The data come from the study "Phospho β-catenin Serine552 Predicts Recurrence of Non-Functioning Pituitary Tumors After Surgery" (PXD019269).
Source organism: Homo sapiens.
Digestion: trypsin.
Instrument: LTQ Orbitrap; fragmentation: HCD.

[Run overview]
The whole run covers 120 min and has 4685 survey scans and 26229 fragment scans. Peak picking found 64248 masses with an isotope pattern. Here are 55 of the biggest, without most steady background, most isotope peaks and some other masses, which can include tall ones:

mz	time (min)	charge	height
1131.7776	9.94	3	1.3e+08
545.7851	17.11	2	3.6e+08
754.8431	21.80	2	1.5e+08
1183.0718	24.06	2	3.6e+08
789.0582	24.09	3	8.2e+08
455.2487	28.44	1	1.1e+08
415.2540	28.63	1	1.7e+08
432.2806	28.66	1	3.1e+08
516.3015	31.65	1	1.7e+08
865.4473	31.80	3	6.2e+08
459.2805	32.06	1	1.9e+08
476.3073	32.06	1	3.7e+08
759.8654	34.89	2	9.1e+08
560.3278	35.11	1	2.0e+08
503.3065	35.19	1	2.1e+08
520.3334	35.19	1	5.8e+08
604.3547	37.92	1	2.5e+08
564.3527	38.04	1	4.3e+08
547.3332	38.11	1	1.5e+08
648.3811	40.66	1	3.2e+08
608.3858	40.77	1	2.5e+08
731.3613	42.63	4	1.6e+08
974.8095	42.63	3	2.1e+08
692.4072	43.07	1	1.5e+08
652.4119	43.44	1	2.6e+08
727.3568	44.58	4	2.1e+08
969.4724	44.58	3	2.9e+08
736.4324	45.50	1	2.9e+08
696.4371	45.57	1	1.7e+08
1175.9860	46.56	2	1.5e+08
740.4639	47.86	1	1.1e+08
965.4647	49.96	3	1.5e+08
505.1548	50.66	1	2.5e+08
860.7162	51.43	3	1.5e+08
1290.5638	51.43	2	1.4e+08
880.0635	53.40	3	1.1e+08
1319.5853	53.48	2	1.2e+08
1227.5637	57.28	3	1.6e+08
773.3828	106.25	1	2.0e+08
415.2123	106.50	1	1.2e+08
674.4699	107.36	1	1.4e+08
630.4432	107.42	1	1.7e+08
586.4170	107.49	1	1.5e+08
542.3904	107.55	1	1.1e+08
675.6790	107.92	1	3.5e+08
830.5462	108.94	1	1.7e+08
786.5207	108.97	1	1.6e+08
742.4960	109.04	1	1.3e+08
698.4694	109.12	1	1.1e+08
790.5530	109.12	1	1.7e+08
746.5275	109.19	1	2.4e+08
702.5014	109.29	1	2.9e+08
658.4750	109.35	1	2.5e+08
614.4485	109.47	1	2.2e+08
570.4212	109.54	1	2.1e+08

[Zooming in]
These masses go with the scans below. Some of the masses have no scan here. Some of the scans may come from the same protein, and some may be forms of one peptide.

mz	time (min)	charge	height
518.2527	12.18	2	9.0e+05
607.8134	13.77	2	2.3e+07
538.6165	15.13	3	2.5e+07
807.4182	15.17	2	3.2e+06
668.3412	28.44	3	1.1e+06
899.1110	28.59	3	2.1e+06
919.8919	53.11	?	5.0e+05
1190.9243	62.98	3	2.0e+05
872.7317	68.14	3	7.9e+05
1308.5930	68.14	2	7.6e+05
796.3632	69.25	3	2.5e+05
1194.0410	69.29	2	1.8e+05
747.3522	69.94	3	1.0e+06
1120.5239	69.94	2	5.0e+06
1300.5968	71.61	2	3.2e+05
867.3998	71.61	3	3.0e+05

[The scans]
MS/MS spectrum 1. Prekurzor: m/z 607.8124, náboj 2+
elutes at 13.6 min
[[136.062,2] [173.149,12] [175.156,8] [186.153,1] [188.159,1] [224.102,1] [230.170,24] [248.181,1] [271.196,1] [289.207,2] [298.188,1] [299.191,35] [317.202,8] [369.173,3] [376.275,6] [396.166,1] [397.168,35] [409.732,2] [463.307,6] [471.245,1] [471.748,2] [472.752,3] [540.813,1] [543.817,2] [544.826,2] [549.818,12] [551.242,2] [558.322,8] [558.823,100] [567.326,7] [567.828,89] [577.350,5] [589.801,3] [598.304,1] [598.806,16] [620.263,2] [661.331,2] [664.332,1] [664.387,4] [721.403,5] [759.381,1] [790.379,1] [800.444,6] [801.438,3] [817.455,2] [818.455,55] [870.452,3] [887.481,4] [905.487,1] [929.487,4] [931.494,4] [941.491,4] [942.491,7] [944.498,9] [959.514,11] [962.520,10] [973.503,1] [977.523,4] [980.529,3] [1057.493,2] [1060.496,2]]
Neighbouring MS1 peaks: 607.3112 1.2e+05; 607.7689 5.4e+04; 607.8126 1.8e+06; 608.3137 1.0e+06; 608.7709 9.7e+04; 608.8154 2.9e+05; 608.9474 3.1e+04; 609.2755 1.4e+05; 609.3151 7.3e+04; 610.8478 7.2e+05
Fragment ions:
230.170 → intact tag
369.173 → a1
376.275 → y1
397.168 → b1
409.732 → y6 2+
463.307 → y2
551.242 → b3
558.823 → precursor-H3PO4 2+
577.350 → y3
598.806 → precursor-H2O 2+
620.263 → b4-H2O
664.387 → y4
721.403 → y5
800.444 → y6-H2O
818.455 → y6
Sequence: (+229.16)-S(+79.97)PGSNSK(+229.16)
P(correct): 99%
Other contenders: -
From: General transcription factor II-I (GTF2I, P78347)

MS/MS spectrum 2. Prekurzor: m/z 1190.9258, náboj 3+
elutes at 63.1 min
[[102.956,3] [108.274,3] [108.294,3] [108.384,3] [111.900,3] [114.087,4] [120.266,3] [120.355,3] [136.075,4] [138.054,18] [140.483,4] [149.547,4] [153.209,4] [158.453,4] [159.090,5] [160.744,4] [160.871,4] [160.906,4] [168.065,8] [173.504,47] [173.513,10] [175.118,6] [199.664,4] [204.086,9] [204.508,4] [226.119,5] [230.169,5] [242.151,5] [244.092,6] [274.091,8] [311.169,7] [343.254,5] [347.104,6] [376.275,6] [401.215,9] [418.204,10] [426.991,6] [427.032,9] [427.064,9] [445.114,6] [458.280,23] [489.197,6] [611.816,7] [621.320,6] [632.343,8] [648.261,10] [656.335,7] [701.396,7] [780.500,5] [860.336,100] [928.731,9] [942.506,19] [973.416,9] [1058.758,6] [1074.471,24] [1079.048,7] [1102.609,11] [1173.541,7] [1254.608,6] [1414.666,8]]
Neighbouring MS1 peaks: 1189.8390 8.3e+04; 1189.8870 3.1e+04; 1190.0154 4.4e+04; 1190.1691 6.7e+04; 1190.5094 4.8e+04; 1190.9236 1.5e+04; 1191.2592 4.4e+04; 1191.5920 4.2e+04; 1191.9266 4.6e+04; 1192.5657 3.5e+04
Fragment ions:
175.118 → y1
230.169 → intact tag
242.151 → internal IQ
244.092 → internal NE
311.169 → internal PNV
343.254 → b1
418.204 → y3
458.280 → b2
632.343 → b4
648.261 → y5
860.336 → y7
942.506 → b7
973.416 → y8
1074.471 → y9
1173.541 → y10
1414.666 → y12
Sequence: (+229.16)-IN(+0.98)SSPNVNTTASGVEDLNIIQVTIPDDDNER
P(correct): 90%
Other contenders: -
From: General transcription factor II-I (GTF2I, P78347)

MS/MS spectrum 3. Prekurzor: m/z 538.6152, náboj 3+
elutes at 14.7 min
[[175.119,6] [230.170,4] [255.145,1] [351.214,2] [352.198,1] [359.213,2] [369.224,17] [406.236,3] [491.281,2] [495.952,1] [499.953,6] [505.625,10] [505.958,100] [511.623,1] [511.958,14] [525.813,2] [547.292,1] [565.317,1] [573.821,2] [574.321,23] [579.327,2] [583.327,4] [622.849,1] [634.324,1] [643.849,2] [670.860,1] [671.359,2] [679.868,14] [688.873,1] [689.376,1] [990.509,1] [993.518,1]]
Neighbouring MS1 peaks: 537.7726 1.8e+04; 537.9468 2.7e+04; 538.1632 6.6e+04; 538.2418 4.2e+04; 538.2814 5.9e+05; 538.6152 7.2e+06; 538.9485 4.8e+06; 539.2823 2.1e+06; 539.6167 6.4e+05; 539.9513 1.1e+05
Fragment ions:
175.119 → y1
230.170 → intact tag
255.145 → y2-NH3
351.214 → y3-H2O
352.198 → y3-NH3
359.213 → b1
369.224 → y3
505.958 → precursor-H3PO4 3+
547.292 → b3
574.321 → b7-H3PO4 2+
579.327 → y9-H3PO4 2+
622.849 → b8-H3PO4 2+
634.324 → b4
Sequence: (+229.16)-ESTSSK(+229.16)S(+79.97)PPR
P(correct): 95%
Other contenders: -
From: General transcription factor II-I (GTF2I, P78347)

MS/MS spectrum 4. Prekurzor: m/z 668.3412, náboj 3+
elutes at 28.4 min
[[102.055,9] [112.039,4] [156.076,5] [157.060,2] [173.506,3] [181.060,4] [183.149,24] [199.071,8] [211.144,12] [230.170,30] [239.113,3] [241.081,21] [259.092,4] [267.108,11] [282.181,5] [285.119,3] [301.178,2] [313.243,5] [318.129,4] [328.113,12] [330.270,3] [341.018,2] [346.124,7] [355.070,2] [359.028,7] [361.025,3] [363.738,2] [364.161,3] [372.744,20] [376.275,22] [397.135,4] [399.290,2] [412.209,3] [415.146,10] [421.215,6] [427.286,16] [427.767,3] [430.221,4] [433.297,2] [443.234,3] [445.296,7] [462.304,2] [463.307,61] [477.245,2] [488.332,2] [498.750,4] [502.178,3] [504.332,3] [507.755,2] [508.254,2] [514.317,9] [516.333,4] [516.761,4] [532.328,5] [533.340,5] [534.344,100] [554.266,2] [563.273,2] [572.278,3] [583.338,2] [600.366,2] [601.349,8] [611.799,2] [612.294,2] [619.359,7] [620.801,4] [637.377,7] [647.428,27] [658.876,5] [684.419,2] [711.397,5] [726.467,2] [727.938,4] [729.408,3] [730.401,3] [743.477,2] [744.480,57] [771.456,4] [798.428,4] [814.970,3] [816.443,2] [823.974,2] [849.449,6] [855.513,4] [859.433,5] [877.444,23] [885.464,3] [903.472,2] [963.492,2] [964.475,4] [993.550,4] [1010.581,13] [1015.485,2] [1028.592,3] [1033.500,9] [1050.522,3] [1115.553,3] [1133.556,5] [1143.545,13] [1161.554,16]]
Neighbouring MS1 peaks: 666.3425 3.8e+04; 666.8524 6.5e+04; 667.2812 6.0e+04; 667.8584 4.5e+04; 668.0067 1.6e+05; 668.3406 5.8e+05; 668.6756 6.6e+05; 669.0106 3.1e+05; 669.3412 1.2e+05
Fragment ions:
102.055 → a1
183.149 → internal PL-CO
211.144 → internal PL
230.170 → intact tag
241.081 → b2-H2O
259.092 → b2
282.181 → internal PLA
318.129 → a3
328.113 → b3-H2O
346.124 → b3
363.738 → y5-H2O 2+
372.744 → y5 2+
376.275 → y1
415.146 → b4-H2O
427.767 → y6-H2O 2+
430.221 → b6-H2O 2+
445.296 → y2-H2O
463.307 → y2
502.178 → b5-H2O
514.317 → internal SSK(+229.16)-H2O
516.333 → y3-H2O
532.328 → internal SSK(+229.16)
534.344 → y3
612.294 → internal K(+229.16)SS(+79.97)
619.359 → internal SSSK(+229.16)
647.428 → y4
726.467 → y5-H2O
744.480 → y5
823.974 → y12-H3PO4 2+
849.449 → a6
855.513 → y6-NH3
859.433 → b6-H2O
877.444 → b6
964.475 → b7
1028.592 → y8-H3PO4
1033.500 → b8-H3PO4
1161.554 → b9-H3PO4
Sequence: (+42.01)-SESSSK(+229.16)SS(+79.97)QPLASK(+229.16)
P(correct): 70%
Other contenders: (+42.01)-SESS(+79.97)SK(+229.16)SSQPLASK(+229.16) 15%; (+42.01)-SESSS(+79.97)K(+229.16)SSQPLASK(+229.16) 5%
From: High mobility group protein HMG-I/HMG-Y (HMGA1, P17096)

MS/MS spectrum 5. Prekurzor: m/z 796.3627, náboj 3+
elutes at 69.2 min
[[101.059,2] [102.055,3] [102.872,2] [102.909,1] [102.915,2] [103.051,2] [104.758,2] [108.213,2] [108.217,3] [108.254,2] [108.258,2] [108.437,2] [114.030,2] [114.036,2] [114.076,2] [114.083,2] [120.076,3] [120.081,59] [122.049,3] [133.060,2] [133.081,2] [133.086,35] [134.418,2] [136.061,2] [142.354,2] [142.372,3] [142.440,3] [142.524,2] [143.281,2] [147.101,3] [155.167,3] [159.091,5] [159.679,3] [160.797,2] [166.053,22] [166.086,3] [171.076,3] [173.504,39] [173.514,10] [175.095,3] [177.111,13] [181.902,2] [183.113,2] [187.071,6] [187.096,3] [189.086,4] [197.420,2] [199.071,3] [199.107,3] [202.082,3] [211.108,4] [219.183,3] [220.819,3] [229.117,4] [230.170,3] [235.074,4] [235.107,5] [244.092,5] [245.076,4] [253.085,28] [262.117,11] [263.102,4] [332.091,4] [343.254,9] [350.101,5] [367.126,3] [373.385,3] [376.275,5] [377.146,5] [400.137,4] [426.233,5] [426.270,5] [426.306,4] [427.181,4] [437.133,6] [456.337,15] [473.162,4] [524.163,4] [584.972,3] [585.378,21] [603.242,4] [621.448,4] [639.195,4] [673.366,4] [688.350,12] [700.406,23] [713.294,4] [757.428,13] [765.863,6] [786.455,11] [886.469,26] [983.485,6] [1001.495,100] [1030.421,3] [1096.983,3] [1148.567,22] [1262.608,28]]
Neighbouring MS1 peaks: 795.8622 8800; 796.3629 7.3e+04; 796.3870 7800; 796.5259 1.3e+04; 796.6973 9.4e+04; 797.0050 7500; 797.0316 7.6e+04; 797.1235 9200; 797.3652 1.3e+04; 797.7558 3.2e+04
Fragment ions:
102.055 → immonium E
120.081 → immonium F
166.053 → y1
187.071 → internal GE
189.086 → y2-CH4SO
202.082 → internal SN
229.117 → internal LD
230.170 → intact tag
235.074 → y2-H2O
235.107 → internal DF-CO
244.092 → internal GDA
245.076 → internal ED
253.085 → y2
262.117 → internal FN
263.102 → internal DF
343.254 → b1
350.101 → y3-NH3
367.126 → y3
377.146 → internal DFN
437.133 → y4-NH3
456.337 → b2
524.163 → y5-NH3
585.378 → b3
639.195 → y6-NH3
700.406 → b4
757.428 → b5
886.469 → b6
983.485 → b7-H2O
1001.495 → b7
1148.567 → b8
1262.608 → b9
Sequence: (+229.16)-LLEDGEDFNLGDALDSSNSM(+15.99)
P(correct): 99%
Other contenders: -
From: Keratin, type I cytoskeletal 18 (KRT18, P05783) (or a close relative)

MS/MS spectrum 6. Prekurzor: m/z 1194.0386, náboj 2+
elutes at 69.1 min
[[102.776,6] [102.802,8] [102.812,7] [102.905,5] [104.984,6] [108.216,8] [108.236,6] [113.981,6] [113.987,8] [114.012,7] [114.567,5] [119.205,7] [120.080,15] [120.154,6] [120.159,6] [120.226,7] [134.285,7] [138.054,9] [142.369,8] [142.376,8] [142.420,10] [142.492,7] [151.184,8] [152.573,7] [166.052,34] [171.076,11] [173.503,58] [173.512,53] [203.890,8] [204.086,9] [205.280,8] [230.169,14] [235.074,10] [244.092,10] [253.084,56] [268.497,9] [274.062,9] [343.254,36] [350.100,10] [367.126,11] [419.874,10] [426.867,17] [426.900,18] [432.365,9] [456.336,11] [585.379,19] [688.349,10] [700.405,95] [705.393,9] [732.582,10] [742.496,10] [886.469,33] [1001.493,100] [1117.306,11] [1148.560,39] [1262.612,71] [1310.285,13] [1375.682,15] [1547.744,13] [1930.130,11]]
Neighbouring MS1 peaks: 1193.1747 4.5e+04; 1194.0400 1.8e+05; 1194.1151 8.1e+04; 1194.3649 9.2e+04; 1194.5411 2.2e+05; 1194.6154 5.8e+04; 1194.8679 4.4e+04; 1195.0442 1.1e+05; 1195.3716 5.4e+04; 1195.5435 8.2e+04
Same neutral mass as scan 5, at another charge and at about the same time. The peaks in common include that scan's b4, b6, b7, b8, b9, y1, y2 and y3.
Fragment ions:
120.080 → immonium F
166.052 → y1
230.169 → intact tag
235.074 → y2-H2O
244.092 → internal GDA
253.084 → y2
343.254 → b1
350.100 → y3-NH3
367.126 → y3
456.336 → b2
585.379 → b3
700.405 → b4
886.469 → b6
1001.493 → b7
1148.560 → b8
1262.612 → b9
1375.682 → b10
1547.744 → b12
Sequence: (+229.16)-LLEDGEDFNLGDALDSSNSM(+15.99)
P(correct): 99%
Other contenders: -
From: Keratin, type I cytoskeletal 18 (KRT18, P05783) (or a close relative)

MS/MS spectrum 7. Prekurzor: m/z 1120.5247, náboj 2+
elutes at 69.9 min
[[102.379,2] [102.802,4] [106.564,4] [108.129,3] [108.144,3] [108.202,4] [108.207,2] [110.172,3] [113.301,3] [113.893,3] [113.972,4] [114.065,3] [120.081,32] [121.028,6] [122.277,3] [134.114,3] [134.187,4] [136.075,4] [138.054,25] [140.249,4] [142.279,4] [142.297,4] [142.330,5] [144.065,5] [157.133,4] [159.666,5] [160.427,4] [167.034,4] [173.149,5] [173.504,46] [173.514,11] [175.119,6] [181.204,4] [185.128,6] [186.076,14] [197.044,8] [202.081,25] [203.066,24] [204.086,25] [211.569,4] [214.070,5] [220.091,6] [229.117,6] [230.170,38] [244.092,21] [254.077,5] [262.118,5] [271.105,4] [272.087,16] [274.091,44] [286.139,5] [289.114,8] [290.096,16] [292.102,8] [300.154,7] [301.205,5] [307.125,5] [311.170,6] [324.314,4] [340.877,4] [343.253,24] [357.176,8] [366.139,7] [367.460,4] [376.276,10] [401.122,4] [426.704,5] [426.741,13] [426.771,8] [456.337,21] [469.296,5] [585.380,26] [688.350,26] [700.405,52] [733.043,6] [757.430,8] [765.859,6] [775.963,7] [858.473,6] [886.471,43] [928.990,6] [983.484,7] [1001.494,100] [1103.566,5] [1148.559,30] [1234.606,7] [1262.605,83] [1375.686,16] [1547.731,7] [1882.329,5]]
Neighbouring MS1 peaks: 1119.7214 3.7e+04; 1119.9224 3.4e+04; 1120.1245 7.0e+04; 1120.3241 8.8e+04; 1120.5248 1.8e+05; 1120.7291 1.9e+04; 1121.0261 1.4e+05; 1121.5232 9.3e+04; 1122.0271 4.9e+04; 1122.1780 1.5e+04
Relative to scan 6, the neutral mass is about 147.03 Da lighter. Recurring here: scan 6's b3, b4, b6, b7, b8, b9, b10 and b12. Moved by the same mass: scan 6's y3 to 220.091 (y2 here).
Fragment ions:
120.081 → immonium F
157.133 → internal AL-CO
185.128 → internal AL
202.081 → y2-H2O
203.066 → y2-NH3
220.091 → y2
229.117 → internal LD
230.170 → intact tag
244.092 → internal GDA
262.118 → internal FN
286.139 → internal LGD
289.114 → y3-H2O
290.096 → y3-NH3
300.154 → internal DAL
307.125 → y3
343.253 → b1
357.176 → internal LGDA
456.337 → b2
585.380 → b3
700.405 → b4
757.430 → b5
858.473 → a6
886.471 → b6
983.484 → b7-H2O
1001.494 → b7
1148.559 → b8
1234.606 → a9
1262.605 → b9
1375.686 → b10
1547.731 → b12
Sequence: (+229.16)-LLEDGEDFNLGDALDSSNS
P(correct): 99%
Other contenders: -
From: Keratin, type I cytoskeletal 18 (KRT18, P05783) (or a close relative)

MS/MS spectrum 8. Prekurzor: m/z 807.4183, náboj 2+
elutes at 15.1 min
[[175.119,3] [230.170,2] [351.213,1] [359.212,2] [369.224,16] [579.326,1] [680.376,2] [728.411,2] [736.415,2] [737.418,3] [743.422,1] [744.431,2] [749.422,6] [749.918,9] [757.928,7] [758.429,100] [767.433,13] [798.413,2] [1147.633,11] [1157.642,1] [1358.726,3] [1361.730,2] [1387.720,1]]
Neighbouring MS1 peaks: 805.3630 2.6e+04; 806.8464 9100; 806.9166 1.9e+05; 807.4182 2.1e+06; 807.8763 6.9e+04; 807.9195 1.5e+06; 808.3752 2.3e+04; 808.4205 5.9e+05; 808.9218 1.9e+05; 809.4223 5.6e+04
The same neutral mass as scan 3, in a different charge state and at about the same time. Shared peaks include scan 3's b1, y1 and y3.
Fragment ions:
175.119 → y1
230.170 → intact tag
351.213 → y3-H2O
359.212 → b1
369.224 → y3
579.326 → y9-H3PO4 2+
758.429 → precursor-H3PO4 2+
798.413 → precursor-H2O 2+
1147.633 → b7-H3PO4
1157.642 → y9-H3PO4
Sequence: (+229.16)-ESTSSK(+229.16)S(+79.97)PPR
P(correct): 75%
Other contenders: -
From: General transcription factor II-I (GTF2I, P78347), if the peptide is right

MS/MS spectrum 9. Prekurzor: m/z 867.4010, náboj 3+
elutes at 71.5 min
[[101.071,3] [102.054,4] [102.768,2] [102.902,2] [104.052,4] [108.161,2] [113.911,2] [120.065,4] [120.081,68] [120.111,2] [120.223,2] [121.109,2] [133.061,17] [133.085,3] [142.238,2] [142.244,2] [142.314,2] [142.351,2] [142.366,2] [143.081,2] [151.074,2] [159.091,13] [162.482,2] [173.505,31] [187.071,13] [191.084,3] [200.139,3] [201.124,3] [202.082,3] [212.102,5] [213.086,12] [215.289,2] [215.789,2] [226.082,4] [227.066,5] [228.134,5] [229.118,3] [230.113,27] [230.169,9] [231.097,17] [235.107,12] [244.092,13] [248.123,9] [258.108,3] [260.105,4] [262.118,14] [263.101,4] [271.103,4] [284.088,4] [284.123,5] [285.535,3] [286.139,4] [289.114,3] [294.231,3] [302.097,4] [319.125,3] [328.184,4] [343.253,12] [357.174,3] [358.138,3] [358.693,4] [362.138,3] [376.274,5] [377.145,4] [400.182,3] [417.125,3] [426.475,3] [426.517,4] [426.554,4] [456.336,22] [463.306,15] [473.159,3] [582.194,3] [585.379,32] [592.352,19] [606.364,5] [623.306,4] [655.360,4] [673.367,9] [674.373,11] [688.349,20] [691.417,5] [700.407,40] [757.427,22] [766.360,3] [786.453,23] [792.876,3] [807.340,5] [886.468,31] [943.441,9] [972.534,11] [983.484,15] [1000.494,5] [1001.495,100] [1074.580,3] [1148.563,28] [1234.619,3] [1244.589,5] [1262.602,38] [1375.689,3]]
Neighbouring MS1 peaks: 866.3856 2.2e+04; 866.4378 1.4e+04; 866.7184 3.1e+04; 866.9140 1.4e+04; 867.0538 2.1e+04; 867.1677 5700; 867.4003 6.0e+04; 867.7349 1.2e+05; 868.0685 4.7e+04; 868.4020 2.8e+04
Against scan 7, the neutral mass is about 360.15 Da heavier. Recurring here: that scan's b3, b4, b5, b6, b7, b8, b9 and b10.
Fragment ions:
101.071 → immonium Q
102.054 → y1-H2O
104.052 → immonium M
120.065 → y1
120.081 → immonium F
187.071 → internal GE
200.139 → internal NL-CO
201.124 → internal LD-CO
202.082 → internal SN
228.134 → internal NL
229.118 → internal LD
230.113 → y2-H2O
230.169 → intact tag
231.097 → y2-NH3
235.107 → internal DF-CO
244.092 → internal GDA
248.123 → y2
260.105 → internal MQ
262.118 → internal FN
263.101 → internal DF
271.103 → internal SSN-H2O
284.088 → internal EDG-H2O
286.139 → internal LGD
289.114 → internal SSN
302.097 → internal EDG
343.253 → b1
357.174 → internal LGDA
362.138 → y3-NH3
377.145 → internal DFN
400.182 → internal NLGD
417.125 → internal DGED
456.336 → b2
585.379 → b3
700.407 → b4
757.427 → b5
886.468 → b6
983.484 → b7-H2O
1001.495 → b7
1148.563 → b8
1244.589 → b9-H2O
1262.602 → b9
1375.689 → b10
Sequence: (+229.16)-LLEDGEDFNLGDALDSSNSMQT
P(correct): 99%
Other contenders: -
From: Keratin, type I cytoskeletal 18 (KRT18, P05783) (or a close relative)

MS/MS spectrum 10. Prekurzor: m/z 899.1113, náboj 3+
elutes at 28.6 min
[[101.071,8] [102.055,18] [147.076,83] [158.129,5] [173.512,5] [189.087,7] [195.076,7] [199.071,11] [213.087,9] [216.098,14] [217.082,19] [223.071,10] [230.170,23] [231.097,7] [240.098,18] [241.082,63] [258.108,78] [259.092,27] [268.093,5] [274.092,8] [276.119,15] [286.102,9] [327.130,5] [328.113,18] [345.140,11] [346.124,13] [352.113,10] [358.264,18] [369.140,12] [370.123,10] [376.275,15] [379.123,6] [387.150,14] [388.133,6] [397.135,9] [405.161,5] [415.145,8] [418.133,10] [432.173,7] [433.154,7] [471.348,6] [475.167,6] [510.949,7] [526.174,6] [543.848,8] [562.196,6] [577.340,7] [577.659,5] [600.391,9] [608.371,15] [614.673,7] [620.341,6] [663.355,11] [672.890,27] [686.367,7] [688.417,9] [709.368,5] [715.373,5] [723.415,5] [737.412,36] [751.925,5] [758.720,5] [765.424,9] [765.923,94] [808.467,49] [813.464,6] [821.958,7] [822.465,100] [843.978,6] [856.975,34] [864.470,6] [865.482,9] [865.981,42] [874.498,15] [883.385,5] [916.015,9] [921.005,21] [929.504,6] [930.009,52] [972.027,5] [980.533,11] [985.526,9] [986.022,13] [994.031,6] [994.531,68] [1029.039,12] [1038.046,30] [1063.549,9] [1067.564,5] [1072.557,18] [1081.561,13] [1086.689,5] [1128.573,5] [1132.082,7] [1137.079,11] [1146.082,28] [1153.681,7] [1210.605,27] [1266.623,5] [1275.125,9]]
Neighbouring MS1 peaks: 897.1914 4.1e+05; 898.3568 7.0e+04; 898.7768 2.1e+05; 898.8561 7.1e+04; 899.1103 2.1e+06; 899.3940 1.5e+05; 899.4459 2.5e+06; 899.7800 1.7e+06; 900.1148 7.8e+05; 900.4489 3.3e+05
Fragment ions:
101.071 → immonium Q
102.055 → immonium E
147.076 → y1
189.087 → internal ES-CO
199.071 → internal ES-H2O
216.098 → internal SQ
217.082 → internal ES
230.170 → intact tag
258.108 → y2-H2O
259.092 → y2-NH3
276.119 → y2
327.130 → internal SQE-H2O
328.113 → internal SEE-H2O
345.140 → internal SQE
346.124 → internal SEE
358.264 → b1
387.150 → y3-H2O
388.133 → y3-NH3
405.161 → y3
432.173 → internal SQES
433.154 → internal ESSE
471.348 → b2
475.167 → internal SEEE
543.848 → b5 2+
600.391 → b3
608.371 → b6 2+
672.890 → b7 2+
737.412 → b8 2+
765.923 → b9 2+
813.464 → b10-H2O 2+
822.465 → b10 2+
856.975 → b11-H2O 2+
865.981 → b11 2+
921.005 → b12-H2O 2+
930.009 → b12 2+
985.526 → b13-H2O 2+
986.022 → b13-NH3 2+
994.531 → b13 2+
1029.039 → b14-H2O 2+
1038.046 → b14 2+
1072.557 → b15-H2O 2+
1081.561 → b15 2+
1086.689 → b5
1137.079 → b16-H2O 2+
1146.082 → b16 2+
1210.605 → b17 2+
1266.623 → b18-NH3 2+
1275.125 → b18 2+
Sequence: (+229.16)-KLEK(+229.16)EEEEGISQESSEEEQ
P(correct): 95%
Other contenders: K(+229.16)LEK(+229.16)EEEEGISQESSEEEQ 5%
From: High mobility group protein HMG-I/HMG-Y (HMGA1, P17096)

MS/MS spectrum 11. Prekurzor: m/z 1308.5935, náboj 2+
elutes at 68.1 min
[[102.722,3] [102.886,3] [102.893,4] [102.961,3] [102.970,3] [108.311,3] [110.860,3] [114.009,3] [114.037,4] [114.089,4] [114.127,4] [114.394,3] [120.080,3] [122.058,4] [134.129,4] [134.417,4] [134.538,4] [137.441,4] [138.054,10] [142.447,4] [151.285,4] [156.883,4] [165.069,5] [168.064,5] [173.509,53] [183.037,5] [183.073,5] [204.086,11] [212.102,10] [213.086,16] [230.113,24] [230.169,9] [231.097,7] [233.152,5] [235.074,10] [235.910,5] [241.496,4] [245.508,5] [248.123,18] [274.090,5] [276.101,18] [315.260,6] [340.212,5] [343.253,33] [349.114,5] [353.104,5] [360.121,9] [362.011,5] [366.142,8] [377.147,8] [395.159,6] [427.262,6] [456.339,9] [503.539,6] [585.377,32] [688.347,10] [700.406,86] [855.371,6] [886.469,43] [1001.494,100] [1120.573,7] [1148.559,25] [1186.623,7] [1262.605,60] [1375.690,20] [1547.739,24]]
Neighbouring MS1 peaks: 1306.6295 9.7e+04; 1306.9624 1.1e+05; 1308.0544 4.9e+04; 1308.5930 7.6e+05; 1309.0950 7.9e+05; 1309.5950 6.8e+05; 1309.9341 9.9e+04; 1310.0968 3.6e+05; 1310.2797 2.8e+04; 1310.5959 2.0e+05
Compared with scan 9, the neutral mass is about 15.99 Da heavier. The peaks in common include that scan's b3, b4, b6, b7, b8, b9, b10 and y2.
Fragment ions:
120.080 → immonium F
230.113 → y2-H2O
230.169 → intact tag
231.097 → y2-NH3
235.074 → internal SM(+15.99)
248.123 → y2
276.101 → internal M(+15.99)Q
315.260 → a1
343.253 → b1
349.114 → internal NSM(+15.99)
377.147 → y3-H2O
395.159 → y3
456.339 → b2
585.377 → b3
700.406 → b4
886.469 → b6
1001.494 → b7
1120.573 → a8
1148.559 → b8
1262.605 → b9
1375.690 → b10
1547.739 → b12
Sequence: (+229.16)-LLEDGEDFNLGDALDSSNSM(+15.99)QT
P(correct): 99%
Other contenders: -
From: Keratin, type I cytoskeletal 18 (KRT18, P05783) (or a close relative)

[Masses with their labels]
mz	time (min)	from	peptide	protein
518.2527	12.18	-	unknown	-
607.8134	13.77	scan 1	(+229.16)-S(+79.97)PGSNSK(+229.16)	GTF2I
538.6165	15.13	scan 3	(+229.16)-ESTSSK(+229.16)S(+79.97)PPR	GTF2I
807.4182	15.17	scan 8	(+229.16)-ESTSSK(+229.16)S(+79.97)PPR (uncertain)	GTF2I, if the peptide is right
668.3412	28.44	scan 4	(+42.01)-SESSSK(+229.16)SS(+79.97)QPLASK(+229.16) (site uncertain)	HMGA1
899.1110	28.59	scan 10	(+229.16)-KLEK(+229.16)EEEEGISQESSEEEQ (site uncertain)	HMGA1
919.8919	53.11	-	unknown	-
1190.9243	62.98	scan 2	(+229.16)-IN(+0.98)SSPNVNTTASGVEDLNIIQVTIPDDDNER	GTF2I
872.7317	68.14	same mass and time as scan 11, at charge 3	(+229.16)-LLEDGEDFNLGDALDSSNSM(+15.99)QT	KRT18 (or a close relative)
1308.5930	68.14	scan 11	(+229.16)-LLEDGEDFNLGDALDSSNSM(+15.99)QT	KRT18 (or a close relative)
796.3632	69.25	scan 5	(+229.16)-LLEDGEDFNLGDALDSSNSM(+15.99)	KRT18 (or a close relative)
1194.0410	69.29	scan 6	(+229.16)-LLEDGEDFNLGDALDSSNSM(+15.99)	KRT18 (or a close relative)
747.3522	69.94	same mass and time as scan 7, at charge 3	(+229.16)-LLEDGEDFNLGDALDSSNS	KRT18 (or a close relative)
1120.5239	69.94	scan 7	(+229.16)-LLEDGEDFNLGDALDSSNS	KRT18 (or a close relative)
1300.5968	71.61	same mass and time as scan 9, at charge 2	(+229.16)-LLEDGEDFNLGDALDSSNSMQT	KRT18 (or a close relative)
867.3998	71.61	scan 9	(+229.16)-LLEDGEDFNLGDALDSSNSMQT	KRT18 (or a close relative)

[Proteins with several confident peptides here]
- Scans 1, 2 and 3: 3 peptides of General transcription factor II-I (GTF2I, P78347). These scans cover residues 674-680, 817-826 and 828-858 of its 998 residues. Scan 8 may belong here too.
- Scans 4 and 10: 2 peptides of High mobility group protein HMG-I/HMG-Y (HMGA1, P17096). These scans cover residues 2-15 and 89-107 of its 107 residues.
- Scans 5, 6, 7, 9 and 11: 3 peptides of Keratin, type I cytoskeletal 18 (KRT18, P05783). These scans cover residues 383-404 of its 430 residues.